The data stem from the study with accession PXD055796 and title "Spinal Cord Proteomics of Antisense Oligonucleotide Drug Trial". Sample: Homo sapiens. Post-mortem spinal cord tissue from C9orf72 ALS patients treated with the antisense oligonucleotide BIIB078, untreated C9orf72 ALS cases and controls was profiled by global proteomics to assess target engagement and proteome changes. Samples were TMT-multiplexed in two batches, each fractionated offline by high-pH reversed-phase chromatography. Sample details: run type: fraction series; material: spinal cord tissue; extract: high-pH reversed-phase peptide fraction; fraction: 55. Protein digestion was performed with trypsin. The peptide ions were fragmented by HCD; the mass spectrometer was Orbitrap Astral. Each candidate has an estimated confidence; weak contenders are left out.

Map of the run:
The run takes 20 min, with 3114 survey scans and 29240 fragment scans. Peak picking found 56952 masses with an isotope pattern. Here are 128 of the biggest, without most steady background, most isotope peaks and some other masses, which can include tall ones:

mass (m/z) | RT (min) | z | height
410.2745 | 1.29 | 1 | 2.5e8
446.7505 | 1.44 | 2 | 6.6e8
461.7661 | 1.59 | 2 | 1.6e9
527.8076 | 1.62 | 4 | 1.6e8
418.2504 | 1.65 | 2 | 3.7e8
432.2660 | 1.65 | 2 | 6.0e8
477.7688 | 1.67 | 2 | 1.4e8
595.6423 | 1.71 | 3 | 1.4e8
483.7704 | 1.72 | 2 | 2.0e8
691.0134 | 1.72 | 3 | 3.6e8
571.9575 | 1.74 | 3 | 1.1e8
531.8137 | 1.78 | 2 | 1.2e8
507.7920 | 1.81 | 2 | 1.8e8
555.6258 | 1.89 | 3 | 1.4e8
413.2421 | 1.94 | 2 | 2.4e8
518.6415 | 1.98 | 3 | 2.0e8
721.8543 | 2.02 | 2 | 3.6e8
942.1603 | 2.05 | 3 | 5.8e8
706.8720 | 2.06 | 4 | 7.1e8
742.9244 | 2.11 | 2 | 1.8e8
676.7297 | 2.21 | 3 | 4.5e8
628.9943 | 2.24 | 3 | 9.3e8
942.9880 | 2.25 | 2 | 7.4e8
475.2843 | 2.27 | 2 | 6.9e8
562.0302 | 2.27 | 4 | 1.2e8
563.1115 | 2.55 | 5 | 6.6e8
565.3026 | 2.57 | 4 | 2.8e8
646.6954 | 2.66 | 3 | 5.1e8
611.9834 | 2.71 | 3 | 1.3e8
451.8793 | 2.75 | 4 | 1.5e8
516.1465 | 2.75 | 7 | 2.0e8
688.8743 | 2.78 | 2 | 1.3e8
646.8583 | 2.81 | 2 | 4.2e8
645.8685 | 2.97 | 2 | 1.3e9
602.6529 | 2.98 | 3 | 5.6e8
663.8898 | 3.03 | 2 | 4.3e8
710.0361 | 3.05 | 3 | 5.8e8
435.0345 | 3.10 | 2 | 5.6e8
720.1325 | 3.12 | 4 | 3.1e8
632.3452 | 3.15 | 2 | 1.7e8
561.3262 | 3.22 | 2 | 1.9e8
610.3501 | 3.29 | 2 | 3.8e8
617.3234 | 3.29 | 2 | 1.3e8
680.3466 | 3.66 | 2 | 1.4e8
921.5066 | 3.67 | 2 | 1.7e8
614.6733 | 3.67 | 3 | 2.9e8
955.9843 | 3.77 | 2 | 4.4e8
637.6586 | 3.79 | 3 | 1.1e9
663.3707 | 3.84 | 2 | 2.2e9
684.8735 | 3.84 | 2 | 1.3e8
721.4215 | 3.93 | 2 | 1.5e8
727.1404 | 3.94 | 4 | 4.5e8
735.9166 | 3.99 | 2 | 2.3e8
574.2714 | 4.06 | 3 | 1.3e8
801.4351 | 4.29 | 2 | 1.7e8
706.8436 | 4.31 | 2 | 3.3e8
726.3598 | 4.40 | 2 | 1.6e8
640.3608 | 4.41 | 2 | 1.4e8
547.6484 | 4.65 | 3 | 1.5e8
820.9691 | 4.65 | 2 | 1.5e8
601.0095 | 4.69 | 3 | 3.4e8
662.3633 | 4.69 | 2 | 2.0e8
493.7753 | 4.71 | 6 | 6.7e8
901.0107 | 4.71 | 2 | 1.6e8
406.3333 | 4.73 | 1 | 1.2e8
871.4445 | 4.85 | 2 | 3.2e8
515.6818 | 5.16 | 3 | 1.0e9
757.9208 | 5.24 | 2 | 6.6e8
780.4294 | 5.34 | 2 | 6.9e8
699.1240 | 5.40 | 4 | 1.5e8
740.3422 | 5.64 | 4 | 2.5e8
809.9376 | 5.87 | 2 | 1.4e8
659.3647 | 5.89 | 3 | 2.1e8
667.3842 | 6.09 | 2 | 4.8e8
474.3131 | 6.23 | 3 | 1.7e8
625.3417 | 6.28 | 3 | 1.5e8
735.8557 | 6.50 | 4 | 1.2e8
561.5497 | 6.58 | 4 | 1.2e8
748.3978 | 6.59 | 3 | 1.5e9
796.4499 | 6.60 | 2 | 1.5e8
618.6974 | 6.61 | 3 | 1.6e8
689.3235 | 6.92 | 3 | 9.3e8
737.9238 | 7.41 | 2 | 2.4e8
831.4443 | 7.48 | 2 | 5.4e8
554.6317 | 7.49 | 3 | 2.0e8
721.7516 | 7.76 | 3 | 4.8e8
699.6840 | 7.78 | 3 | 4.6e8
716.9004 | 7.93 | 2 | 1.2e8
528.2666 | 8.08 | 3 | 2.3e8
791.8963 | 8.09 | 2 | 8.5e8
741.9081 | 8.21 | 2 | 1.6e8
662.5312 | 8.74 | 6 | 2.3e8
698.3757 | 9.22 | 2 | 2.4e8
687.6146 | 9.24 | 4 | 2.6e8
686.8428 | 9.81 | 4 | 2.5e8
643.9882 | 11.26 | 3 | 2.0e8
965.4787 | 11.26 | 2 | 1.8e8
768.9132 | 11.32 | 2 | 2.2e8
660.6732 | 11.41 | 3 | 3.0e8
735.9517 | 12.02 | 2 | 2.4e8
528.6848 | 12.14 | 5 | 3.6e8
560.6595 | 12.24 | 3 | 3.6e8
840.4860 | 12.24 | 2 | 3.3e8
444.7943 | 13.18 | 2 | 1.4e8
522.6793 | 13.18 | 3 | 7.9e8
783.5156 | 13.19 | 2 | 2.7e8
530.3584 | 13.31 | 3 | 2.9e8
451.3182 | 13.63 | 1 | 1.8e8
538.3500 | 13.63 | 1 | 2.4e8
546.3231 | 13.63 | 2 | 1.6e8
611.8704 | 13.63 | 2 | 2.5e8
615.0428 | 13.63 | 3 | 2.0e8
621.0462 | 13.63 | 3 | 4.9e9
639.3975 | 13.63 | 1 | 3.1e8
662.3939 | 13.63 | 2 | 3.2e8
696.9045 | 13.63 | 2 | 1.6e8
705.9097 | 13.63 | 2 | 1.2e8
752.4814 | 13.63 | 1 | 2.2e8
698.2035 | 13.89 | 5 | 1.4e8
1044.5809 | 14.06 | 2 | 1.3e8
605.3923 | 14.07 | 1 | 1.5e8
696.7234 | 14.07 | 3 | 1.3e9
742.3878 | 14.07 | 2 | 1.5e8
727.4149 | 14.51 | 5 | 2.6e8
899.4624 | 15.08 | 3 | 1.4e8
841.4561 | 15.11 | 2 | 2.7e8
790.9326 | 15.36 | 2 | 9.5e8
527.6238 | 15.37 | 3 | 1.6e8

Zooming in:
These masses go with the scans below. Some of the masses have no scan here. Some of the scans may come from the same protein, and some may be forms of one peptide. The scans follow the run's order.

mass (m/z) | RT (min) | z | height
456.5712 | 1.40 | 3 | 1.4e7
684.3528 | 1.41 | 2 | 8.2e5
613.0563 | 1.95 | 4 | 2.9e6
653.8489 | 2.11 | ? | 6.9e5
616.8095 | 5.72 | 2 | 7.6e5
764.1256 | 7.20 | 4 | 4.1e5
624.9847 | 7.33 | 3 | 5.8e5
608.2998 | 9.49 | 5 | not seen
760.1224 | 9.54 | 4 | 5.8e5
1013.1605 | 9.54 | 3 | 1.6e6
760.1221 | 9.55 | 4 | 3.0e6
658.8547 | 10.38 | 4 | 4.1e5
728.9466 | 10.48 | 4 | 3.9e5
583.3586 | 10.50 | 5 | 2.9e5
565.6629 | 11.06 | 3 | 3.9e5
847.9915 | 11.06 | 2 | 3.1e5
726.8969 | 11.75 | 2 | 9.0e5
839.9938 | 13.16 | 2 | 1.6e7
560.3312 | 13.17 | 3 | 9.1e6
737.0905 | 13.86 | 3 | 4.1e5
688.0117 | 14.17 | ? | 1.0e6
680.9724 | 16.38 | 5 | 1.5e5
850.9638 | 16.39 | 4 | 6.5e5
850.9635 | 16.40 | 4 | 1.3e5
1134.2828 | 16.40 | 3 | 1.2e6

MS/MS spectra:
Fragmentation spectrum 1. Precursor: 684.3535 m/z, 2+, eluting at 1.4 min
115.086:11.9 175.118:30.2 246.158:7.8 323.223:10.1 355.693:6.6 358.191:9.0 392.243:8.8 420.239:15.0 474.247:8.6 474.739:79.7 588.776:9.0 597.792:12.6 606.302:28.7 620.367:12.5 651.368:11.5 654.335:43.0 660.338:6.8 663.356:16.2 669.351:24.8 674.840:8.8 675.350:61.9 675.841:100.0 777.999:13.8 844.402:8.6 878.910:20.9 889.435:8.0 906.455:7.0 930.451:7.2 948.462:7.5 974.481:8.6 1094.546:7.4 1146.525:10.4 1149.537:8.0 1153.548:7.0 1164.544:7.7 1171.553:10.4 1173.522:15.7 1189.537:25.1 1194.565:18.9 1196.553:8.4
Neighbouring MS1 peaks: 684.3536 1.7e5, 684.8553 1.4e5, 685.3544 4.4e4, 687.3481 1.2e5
Assignment: (+304.21)-DSRSGSPMAR (confidence 0.90)
From: Myelin basic protein (MBP, P02686)
Fragment matches: 175.12 = y1, 246.16 = y2, 392.24 = a1, 420.24 = b1, 474.25 = y4, 474.74 = y9++, 675.35 = p-H2O++, 675.84 = p-NH3++, 844.40 = y8-NH3, 930.45 = y9-H2O, 948.46 = y9, 974.48 = b7-NH3

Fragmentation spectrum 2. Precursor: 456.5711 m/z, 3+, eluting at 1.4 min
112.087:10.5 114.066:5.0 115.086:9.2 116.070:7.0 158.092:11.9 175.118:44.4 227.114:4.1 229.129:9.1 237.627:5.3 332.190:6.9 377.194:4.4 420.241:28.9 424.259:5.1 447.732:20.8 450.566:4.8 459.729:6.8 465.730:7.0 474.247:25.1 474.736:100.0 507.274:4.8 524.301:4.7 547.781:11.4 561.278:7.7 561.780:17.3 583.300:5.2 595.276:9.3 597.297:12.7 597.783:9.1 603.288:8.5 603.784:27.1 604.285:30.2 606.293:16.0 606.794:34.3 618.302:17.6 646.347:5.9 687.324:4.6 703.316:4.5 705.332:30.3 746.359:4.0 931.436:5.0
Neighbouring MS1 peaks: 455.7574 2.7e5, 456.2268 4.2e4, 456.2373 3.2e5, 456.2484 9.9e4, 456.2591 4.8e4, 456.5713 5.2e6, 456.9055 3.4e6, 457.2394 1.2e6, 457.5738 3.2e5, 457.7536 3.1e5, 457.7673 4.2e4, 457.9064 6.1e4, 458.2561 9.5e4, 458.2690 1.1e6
Same neutral mass as scan 1, at another charge and at about the same time. Recurring here: that scan's b1, y1, y4 and y9++.
Assignment: (+304.21)-DSRSGSPMAR (confidence 0.99)
From: Myelin basic protein (MBP, P02686)
Fragment matches: 112.09 = immonium R-NH3, 158.09 = y1-NH3, 175.12 = y1, 229.13 = y2-NH3, 237.63 = y4++, 332.19 = b3++, 377.19 = y3, 420.24 = b1, 447.73 = b6++, 450.57 = p-H2O+++, 465.73 = y9-H2O++, 474.25 = y4, 474.74 = y9++, 507.27 = b2, 561.28 = y5, 561.78 = b8++, 597.30 = b9++, 618.30 = y6, 646.35 = b3-NH3, 687.32 = y7-H2O, 705.33 = y7, 931.44 = y9-NH3

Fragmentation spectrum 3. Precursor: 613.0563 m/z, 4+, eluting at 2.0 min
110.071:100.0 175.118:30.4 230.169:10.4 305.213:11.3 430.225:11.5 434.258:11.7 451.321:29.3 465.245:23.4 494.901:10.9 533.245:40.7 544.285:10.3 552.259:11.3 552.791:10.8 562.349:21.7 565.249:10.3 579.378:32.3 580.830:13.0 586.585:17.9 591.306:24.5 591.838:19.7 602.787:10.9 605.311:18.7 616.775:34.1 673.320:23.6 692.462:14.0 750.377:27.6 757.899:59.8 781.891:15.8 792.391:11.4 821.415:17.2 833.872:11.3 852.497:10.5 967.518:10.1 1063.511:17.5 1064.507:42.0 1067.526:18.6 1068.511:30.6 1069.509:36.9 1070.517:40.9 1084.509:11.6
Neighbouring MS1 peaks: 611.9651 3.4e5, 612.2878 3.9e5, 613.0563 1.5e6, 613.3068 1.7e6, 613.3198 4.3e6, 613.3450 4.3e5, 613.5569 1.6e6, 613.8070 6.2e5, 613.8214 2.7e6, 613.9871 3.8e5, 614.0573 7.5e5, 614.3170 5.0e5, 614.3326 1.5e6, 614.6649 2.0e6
Assignment: (+304.21)-C(+57.02)PSTHSEELHDC(+57.02)IQK(+304.21) (confidence 0.99)
From: Glutamate--cysteine ligase regulatory subunit (GCLM, P48507)
Fragment matches: 110.07 = immonium H, 305.21 = tag ion, 451.32 = y1, 465.25 = b1, 494.90 = b10+++, 533.25 = b11+++, 544.29 = b2-H2O, 552.26 = b7++, 552.79 = y6++, 562.35 = y2-NH3, 579.38 = y2, 586.59 = b12+++, 616.78 = b8++, 673.32 = b9++, 692.46 = y3, 750.38 = b4, 781.89 = y10++, 852.50 = y4, 967.52 = y5

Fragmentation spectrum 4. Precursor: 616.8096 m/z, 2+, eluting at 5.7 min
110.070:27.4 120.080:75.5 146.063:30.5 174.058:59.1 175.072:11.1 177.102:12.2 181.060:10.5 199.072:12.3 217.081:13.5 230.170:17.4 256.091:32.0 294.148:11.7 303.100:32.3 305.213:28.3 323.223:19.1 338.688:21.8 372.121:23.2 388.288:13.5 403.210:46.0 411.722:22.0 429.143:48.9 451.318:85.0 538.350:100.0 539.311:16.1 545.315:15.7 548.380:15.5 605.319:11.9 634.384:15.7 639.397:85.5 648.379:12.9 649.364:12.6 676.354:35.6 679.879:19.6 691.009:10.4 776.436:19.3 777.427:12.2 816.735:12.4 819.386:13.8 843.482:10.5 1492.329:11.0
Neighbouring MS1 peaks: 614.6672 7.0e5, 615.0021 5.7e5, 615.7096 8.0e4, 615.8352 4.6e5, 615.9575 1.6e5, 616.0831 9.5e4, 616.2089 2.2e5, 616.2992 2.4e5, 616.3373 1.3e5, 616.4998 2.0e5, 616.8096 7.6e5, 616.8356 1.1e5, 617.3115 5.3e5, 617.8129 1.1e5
Assignment: (+42.01)-MESGFTSK(+304.21) (confidence 0.99)
From: Nicotinamide N-methyltransferase (NNMT, P40261)
Fragment matches: 120.08 = immonium F, 146.06 = a1, 174.06 = b1, 199.07 = int. ES-H2O, 217.08 = int. ES, 303.10 = b2, 305.21 = tag ion, 372.12 = b3-H2O, 429.14 = b4-H2O, 451.32 = y1, 538.35 = y2, 639.40 = y3, 843.48 = y5

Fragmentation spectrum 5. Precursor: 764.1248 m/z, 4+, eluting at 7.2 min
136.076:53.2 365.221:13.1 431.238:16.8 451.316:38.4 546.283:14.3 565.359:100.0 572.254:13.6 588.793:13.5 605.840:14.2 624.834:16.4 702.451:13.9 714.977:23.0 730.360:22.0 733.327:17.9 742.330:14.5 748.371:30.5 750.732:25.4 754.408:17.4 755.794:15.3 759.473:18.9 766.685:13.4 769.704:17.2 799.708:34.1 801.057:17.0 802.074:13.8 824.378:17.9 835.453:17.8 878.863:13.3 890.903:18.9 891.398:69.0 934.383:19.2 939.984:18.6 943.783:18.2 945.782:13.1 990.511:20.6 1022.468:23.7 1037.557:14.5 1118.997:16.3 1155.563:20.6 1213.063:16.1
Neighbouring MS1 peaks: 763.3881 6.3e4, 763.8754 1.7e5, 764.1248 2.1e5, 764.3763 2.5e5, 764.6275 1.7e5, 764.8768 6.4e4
Assignment: (+304.21)-LRGDDEEGEC(+57.02)SIDYVEM(+15.99)AVNK(+304.21) (confidence 0.90)
From: Cytosolic 10-formyltetrahydrofolate dehydrogenase (ALDH1L1, O75891)
Fragment matches: 136.08 = immonium Y, 431.24 = b5++, 451.32 = y1, 565.36 = y2, 588.79 = b8++, 733.33 = b10++, 824.38 = b12-H2O++, 890.90 = b13++, 990.51 = b6

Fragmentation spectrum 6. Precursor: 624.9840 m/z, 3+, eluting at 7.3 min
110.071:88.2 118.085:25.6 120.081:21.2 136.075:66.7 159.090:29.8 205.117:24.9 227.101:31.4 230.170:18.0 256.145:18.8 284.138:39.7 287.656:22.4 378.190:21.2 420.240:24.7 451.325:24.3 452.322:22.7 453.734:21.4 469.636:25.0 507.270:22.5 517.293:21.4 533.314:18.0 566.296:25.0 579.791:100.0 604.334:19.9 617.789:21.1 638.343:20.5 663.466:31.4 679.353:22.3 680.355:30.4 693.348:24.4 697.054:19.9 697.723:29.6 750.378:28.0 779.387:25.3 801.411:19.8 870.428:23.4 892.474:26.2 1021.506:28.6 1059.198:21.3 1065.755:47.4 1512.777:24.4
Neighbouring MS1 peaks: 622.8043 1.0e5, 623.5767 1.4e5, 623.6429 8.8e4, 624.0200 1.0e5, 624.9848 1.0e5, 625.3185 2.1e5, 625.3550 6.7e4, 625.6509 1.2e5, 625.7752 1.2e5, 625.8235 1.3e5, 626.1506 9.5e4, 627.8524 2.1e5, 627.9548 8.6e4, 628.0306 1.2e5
Assignment: (+304.21)-SDSGQLEHVQPWSV (confidence 0.98)
From: ATP-dependent 6-phosphofructokinase, platelet type (PFKP, Q01813)
Fragment matches: 110.07 = immonium H, 118.09 = y1, 159.09 = immonium W, 205.12 = y2, 507.27 = b2, 579.79 = b8++, 693.35 = b10++, 779.39 = b5, 1021.51 = b7

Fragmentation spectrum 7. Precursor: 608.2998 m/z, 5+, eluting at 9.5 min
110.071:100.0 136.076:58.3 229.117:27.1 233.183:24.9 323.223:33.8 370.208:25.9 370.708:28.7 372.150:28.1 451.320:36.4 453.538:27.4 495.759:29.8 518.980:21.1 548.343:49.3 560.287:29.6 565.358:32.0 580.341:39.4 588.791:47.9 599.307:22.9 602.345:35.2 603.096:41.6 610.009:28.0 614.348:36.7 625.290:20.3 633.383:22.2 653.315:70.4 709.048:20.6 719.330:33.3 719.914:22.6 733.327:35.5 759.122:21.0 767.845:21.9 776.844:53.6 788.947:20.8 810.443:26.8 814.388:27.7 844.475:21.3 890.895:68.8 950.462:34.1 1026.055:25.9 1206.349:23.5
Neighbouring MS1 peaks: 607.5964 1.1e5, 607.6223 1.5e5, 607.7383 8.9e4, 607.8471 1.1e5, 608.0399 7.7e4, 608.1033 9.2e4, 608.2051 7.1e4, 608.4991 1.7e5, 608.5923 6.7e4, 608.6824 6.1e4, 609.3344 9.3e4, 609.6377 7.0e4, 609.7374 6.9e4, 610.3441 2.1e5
Relative to scan 5, the neutral mass is about 16.01 Da lighter. Recurring here: scan 5's b8++, b10++, b13++, y1 and y2.
Assignment: (+304.21)-LRGDDEEGEC(+57.02)SIDYVEMAVNK(+304.21) (confidence 0.90)
From: Cytosolic 10-formyltetrahydrofolate dehydrogenase (ALDH1L1, O75891)
Fragment matches: 136.08 = immonium Y, 451.32 = y1, 495.76 = b6++, 548.34 = y2-NH3, 560.29 = b7++, 565.36 = y2, 588.79 = b8++, 653.32 = b9++, 733.33 = b10++, 767.85 = b11-H2O++, 776.84 = b11++, 890.90 = b13++

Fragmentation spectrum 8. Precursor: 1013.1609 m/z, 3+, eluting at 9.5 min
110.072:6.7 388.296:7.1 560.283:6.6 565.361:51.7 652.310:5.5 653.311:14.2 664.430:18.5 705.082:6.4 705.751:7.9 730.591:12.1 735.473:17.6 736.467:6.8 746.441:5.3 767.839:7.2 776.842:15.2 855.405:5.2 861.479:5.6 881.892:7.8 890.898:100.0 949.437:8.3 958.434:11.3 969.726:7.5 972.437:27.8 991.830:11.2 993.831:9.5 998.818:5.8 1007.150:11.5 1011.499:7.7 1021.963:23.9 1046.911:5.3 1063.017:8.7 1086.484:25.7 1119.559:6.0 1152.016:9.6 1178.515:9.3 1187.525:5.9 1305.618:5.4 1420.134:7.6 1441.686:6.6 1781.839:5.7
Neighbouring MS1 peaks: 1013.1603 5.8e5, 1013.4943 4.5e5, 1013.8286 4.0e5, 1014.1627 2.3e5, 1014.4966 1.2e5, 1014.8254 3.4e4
The same neutral mass as scan 7, in a different charge state and at about the same time. Recurring here: scan 7's b7++, b9++, b11++, b13++ and y2.
Assignment: (+304.21)-LRGDDEEGEC(+57.02)SIDYVEMAVNK(+304.21) (confidence 0.99)
From: Cytosolic 10-formyltetrahydrofolate dehydrogenase (ALDH1L1, O75891)
Fragment matches: 560.28 = b7++, 565.36 = y2, 653.31 = b9++, 664.43 = y3, 735.47 = y4, 746.44 = b4, 767.84 = b11-H2O++, 776.84 = b11++, 861.48 = b5, 881.89 = b13-H2O++, 890.90 = b13++, 972.44 = b14++, 1007.15 = p-H2O+++, 1021.96 = b15++, 1086.48 = b16++, 1119.56 = b7, 1152.02 = b17++, 1178.52 = b18-H2O++, 1187.53 = b18++, 1305.62 = b9

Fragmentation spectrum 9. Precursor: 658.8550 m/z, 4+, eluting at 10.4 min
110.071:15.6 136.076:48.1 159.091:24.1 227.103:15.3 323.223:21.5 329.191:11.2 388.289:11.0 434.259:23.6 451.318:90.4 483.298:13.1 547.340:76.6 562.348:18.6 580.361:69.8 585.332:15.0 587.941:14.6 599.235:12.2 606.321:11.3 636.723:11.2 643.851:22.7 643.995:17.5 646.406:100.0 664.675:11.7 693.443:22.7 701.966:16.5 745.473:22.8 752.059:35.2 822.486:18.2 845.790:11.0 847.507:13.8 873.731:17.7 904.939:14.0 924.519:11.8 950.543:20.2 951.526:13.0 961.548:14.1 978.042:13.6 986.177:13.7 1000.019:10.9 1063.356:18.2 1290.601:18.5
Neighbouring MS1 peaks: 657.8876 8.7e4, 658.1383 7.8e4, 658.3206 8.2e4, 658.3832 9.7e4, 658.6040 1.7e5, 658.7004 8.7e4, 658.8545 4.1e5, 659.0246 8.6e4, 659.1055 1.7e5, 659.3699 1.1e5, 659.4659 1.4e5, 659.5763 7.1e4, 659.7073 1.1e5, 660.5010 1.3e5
Assignment: (+304.21)-EIVVTDYSDQNLQELEK(+304.21) as its M+1 isotope (confidence 0.99)
From: Nicotinamide N-methyltransferase (NNMT, P40261)
Fragment matches: 136.08 = immonium Y, 434.26 = b1, 451.32 = y1, 547.34 = b2, 562.35 = y2-H2O, 580.36 = y2, 646.41 = b3, 693.44 = y3, 745.47 = b4, 822.49 = y4, 950.54 = y5, 961.55 = b6

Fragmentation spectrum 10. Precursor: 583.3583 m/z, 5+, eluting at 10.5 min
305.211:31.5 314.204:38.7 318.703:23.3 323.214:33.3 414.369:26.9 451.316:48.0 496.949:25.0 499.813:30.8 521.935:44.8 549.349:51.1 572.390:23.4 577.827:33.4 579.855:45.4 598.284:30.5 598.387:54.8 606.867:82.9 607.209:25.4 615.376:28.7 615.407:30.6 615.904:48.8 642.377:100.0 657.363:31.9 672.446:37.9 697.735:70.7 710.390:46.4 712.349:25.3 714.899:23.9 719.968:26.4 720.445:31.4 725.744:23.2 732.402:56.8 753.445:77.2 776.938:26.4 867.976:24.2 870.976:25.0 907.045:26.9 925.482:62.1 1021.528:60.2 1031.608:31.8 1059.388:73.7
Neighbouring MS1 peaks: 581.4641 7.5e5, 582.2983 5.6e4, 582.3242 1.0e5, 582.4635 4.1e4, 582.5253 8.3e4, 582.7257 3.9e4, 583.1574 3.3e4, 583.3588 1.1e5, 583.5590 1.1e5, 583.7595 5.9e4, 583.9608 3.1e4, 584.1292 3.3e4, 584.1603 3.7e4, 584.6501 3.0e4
Assignment: (+304.21)-GFK(+304.21)GVDAQGTLSK(+304.21)IFK(+304.21) (confidence 0.99)
From: Myelin basic protein (MBP, P02686)
Fragment matches: 305.21 = tag ion, 451.32 = y1, 499.81 = b4++, 549.35 = b5++, 572.39 = y4++, 598.39 = y2, 606.87 = b6++, 615.90 = y5++, 642.38 = b7++, 672.45 = y6++, 776.94 = b10-NH3++

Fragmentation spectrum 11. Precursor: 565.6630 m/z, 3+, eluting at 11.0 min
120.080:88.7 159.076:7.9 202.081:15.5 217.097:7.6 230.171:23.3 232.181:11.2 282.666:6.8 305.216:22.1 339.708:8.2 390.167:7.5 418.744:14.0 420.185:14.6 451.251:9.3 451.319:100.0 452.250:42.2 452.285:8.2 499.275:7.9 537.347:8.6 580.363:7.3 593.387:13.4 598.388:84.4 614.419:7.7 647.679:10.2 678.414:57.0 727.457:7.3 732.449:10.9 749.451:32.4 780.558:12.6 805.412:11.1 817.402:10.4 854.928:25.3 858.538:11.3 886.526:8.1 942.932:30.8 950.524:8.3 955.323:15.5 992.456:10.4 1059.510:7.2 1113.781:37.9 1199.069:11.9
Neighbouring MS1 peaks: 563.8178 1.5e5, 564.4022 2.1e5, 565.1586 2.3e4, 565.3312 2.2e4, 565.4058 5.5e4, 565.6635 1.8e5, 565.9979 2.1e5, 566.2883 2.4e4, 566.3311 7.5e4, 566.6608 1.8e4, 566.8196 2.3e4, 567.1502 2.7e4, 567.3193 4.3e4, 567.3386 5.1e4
Assignment: (+304.21)-M(+15.99)ILASNFFK(+304.21) (confidence 0.99)
From: Cytosolic 10-formyltetrahydrofolate dehydrogenase (ALDH1L1, O75891)
Fragment matches: 120.08 = immonium F, 159.08 = int. AS, 202.08 = int. SN, 420.19 = int. ASNF, 451.32 = y1, 452.25 = b1, 598.39 = y2, 614.42 = b3-CH4SO, 678.41 = b3, 749.45 = b4, 886.53 = b6-CH4SO, 950.52 = b6

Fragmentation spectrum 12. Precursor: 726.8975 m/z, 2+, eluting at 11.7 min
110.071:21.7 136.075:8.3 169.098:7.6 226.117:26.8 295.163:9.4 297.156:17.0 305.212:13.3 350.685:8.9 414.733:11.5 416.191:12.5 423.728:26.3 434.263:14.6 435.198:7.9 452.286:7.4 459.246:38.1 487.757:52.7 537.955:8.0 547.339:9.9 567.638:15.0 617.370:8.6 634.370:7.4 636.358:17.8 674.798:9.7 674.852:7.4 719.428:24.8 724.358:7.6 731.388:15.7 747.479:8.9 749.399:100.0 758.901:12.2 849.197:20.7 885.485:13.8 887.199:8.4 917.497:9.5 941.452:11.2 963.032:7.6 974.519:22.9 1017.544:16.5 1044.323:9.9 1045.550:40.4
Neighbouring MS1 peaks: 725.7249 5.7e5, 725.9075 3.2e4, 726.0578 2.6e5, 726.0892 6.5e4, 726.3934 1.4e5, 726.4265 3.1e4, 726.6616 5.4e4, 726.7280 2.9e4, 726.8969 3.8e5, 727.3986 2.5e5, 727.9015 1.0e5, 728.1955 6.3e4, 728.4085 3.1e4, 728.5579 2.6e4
Assignment: (+304.21)-ELSDPAGAIIY (confidence 0.99)
From: Phosphoribosylformylglycinamidine synthase (PFAS, O15067)
Fragment matches: 136.08 = immonium Y, 226.12 = int. PAG, 295.16 = y2, 297.16 = int. PAGA, 305.21 = tag ion, 434.26 = b1, 547.34 = b2, 634.37 = b3, 731.39 = b4-H2O, 749.40 = b4, 917.50 = b6, 974.52 = b7, 1045.55 = b8

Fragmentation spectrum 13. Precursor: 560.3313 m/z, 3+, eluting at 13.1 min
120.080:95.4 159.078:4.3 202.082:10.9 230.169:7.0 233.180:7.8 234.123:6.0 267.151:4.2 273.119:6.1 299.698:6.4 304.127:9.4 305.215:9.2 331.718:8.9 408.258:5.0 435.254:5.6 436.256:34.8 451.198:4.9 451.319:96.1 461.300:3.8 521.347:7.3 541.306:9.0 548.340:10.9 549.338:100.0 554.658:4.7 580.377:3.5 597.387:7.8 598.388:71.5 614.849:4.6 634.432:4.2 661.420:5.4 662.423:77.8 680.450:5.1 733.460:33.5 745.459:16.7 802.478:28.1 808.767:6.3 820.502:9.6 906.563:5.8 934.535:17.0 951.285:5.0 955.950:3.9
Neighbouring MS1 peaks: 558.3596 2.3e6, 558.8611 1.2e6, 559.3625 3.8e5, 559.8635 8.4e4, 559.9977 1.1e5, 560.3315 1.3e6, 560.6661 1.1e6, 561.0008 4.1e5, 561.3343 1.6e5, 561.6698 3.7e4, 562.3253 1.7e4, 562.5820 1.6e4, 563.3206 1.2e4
Against scan 11, the neutral mass is about 16.00 Da lighter. The peaks in common include scan 11's y1 and y2. Moved by the same mass: that scan's b1 to 436.26, b3 to 662.42, b4 to 733.46, b6 to 934.54.
Assignment: (+304.21)-MILASNFFK(+304.21) (confidence 0.99)
From: Cytosolic 10-formyltetrahydrofolate dehydrogenase (ALDH1L1, O75891)
Fragment matches: 120.08 = immonium F, 159.08 = int. AS, 202.08 = int. SN, 273.12 = int. ASN, 299.70 = y2++, 305.22 = tag ion, 408.26 = a1, 436.26 = b1, 451.32 = y1, 521.35 = a2, 549.34 = b2, 554.66 = p-NH3+++, 580.38 = y2-H2O, 598.39 = y2, 634.43 = a3, 662.42 = b3, 733.46 = b4, 745.46 = y3, 802.48 = b5-H2O, 934.54 = b6

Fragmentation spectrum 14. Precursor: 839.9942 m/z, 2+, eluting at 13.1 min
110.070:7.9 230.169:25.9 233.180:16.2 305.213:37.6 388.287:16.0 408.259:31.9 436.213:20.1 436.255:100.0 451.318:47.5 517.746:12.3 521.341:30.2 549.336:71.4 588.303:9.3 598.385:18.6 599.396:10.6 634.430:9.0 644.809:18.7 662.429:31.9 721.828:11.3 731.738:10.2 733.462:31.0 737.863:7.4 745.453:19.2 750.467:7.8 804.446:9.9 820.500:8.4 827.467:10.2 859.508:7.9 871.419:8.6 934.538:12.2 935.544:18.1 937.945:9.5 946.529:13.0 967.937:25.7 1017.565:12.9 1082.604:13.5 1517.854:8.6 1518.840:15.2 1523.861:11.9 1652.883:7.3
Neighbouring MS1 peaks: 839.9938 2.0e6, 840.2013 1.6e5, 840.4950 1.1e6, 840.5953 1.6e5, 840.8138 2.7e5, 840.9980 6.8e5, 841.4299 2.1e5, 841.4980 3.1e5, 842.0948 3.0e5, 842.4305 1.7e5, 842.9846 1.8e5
Same neutral mass as scan 13, at another charge and at about the same time. Shared peaks include scan 13's b1, b2, b3, b4, b6, y1, y2 and y3.
Assignment: (+304.21)-MILASNFFK(+304.21) (confidence 0.99)
From: Cytosolic 10-formyltetrahydrofolate dehydrogenase (ALDH1L1, O75891)
Fragment matches: 305.21 = tag ion, 408.26 = a1, 436.26 = b1, 451.32 = y1, 521.34 = a2, 549.34 = b2, 598.39 = y2, 634.43 = a3, 662.43 = b3, 733.46 = b4, 745.45 = y3, 820.50 = b5, 859.51 = y4, 934.54 = b6, 946.53 = y5, 1017.57 = y6

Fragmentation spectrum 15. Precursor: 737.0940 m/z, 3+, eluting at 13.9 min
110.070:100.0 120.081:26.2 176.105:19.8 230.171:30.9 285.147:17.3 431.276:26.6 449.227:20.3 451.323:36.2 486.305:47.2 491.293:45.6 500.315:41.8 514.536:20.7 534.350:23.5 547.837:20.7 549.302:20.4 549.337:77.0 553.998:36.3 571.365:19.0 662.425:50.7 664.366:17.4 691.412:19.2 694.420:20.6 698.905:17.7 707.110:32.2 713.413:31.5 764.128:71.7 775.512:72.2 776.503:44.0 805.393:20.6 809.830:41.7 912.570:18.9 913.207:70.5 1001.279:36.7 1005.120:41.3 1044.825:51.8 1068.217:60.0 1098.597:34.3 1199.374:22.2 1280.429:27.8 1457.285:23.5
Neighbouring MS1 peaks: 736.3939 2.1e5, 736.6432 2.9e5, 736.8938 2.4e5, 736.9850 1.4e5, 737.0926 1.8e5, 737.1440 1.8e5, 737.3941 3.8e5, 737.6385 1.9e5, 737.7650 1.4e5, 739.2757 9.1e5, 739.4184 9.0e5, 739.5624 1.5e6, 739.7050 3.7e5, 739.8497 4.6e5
Assignment: (+304.21)-LMLLHSLPC(+57.02)FIEK(+304.21) (confidence 0.99)
From: Ferry endosomal RAB5 effector complex subunit 3 (FERRY3, Q9NQ89)
Fragment matches: 110.07 = immonium H, 120.08 = immonium F, 451.32 = y1, 491.29 = b6-H2O++, 547.84 = b7-H2O++, 549.30 = y6++, 549.34 = b2, 662.43 = b3, 775.51 = b4, 912.57 = b5

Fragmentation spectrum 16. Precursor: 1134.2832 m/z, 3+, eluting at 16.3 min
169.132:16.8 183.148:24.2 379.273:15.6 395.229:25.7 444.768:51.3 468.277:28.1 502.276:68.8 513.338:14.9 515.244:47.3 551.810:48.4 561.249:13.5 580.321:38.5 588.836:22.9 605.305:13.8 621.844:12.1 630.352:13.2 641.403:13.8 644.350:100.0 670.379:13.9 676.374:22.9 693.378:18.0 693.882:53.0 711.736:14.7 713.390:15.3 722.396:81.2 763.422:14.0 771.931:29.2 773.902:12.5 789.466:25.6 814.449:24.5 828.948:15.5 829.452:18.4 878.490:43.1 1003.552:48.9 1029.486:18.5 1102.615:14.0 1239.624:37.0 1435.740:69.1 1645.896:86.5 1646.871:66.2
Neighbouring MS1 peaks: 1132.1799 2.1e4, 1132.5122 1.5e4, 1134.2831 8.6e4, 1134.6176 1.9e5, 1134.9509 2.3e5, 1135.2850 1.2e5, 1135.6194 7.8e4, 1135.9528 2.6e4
Assignment: (+304.21)-YAHLVDVGQVGVNVPIPVPLPMFSFTGSR (confidence 0.99)
From: Methylmalonate-semialdehyde/malonate-semialdehyde dehydrogenase [acylating], mitochondrial (ALDH6A1, Q02252)
Fragment matches: 395.23 = b4++, 444.77 = b5++, 468.28 = b1, 502.28 = b6++, 515.24 = y9++, 551.81 = b7++, 580.32 = b8++, 644.35 = b9++, 676.37 = b3, 693.88 = b10++, 713.39 = b11-H2O++, 722.40 = b11++, 763.42 = b12-NH3++, 771.93 = b12++, 789.47 = b4, 814.45 = y15-H2O++, 828.95 = b13++, 829.45 = b13++ M+1, 878.49 = b14++, 1003.55 = b6, 1029.49 = y9, 1102.62 = b7, 1239.62 = y11, 1435.74 = y13, 1645.90 = y15

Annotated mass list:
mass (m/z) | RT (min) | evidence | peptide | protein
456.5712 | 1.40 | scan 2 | (+304.21)-DSRSGSPMAR | MBP
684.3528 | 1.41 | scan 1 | (+304.21)-DSRSGSPMAR | MBP
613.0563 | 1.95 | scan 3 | (+304.21)-C(+57.02)PSTHSEELHDC(+57.02)IQK(+304.21) | GCLM
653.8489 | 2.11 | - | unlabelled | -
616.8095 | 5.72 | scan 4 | (+42.01)-MESGFTSK(+304.21) | NNMT
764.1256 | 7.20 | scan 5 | (+304.21)-LRGDDEEGEC(+57.02)SIDYVEM(+15.99)AVNK(+304.21) | ALDH1L1
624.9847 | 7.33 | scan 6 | (+304.21)-SDSGQLEHVQPWSV | PFKP
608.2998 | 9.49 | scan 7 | (+304.21)-LRGDDEEGEC(+57.02)SIDYVEMAVNK(+304.21) | ALDH1L1
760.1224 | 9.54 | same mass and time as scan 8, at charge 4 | (+304.21)-LRGDDEEGEC(+57.02)SIDYVEMAVNK(+304.21) | ALDH1L1
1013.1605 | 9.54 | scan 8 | (+304.21)-LRGDDEEGEC(+57.02)SIDYVEMAVNK(+304.21) | ALDH1L1
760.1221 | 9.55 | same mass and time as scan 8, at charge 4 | (+304.21)-LRGDDEEGEC(+57.02)SIDYVEMAVNK(+304.21) | ALDH1L1
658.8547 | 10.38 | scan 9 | (+304.21)-EIVVTDYSDQNLQELEK(+304.21) as its M+1 isotope | NNMT
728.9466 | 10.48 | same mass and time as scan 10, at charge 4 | (+304.21)-GFK(+304.21)GVDAQGTLSK(+304.21)IFK(+304.21) | MBP
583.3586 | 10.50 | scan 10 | (+304.21)-GFK(+304.21)GVDAQGTLSK(+304.21)IFK(+304.21) | MBP
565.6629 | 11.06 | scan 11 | (+304.21)-M(+15.99)ILASNFFK(+304.21) | ALDH1L1
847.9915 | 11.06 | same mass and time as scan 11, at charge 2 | (+304.21)-M(+15.99)ILASNFFK(+304.21) | ALDH1L1
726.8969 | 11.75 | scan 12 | (+304.21)-ELSDPAGAIIY | PFAS
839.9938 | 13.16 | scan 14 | (+304.21)-MILASNFFK(+304.21) | ALDH1L1
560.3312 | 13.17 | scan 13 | (+304.21)-MILASNFFK(+304.21) | ALDH1L1
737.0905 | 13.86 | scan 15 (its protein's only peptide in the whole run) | (+304.21)-LMLLHSLPC(+57.02)FIEK(+304.21) | FERRY3 (rests on one peptide)
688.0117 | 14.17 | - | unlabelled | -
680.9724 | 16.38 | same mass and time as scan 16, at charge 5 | (+304.21)-YAHLVDVGQVGVNVPIPVPLPMFSFTGSR | ALDH6A1
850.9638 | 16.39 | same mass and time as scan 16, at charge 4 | (+304.21)-YAHLVDVGQVGVNVPIPVPLPMFSFTGSR | ALDH6A1
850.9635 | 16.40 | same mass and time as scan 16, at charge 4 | (+304.21)-YAHLVDVGQVGVNVPIPVPLPMFSFTGSR | ALDH6A1
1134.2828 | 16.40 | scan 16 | (+304.21)-YAHLVDVGQVGVNVPIPVPLPMFSFTGSR | ALDH6A1

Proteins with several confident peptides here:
- Scans 1, 2 and 10: 2 peptides of Myelin basic protein (MBP, P02686). These scans cover residues 274-289 and 294-303 of its 304 residues.
- Scans 4 and 9: 2 peptides of Nicotinamide N-methyltransferase (NNMT, P40261). These scans cover residues 1-8 and 80-96 of its 264 residues.
- Scans 5, 7, 8, 11, 13 and 14: 2 peptides of Cytosolic 10-formyltetrahydrofolate dehydrogenase (ALDH1L1, O75891). These scans cover residues 299-307 and 395-415 of its 902 residues.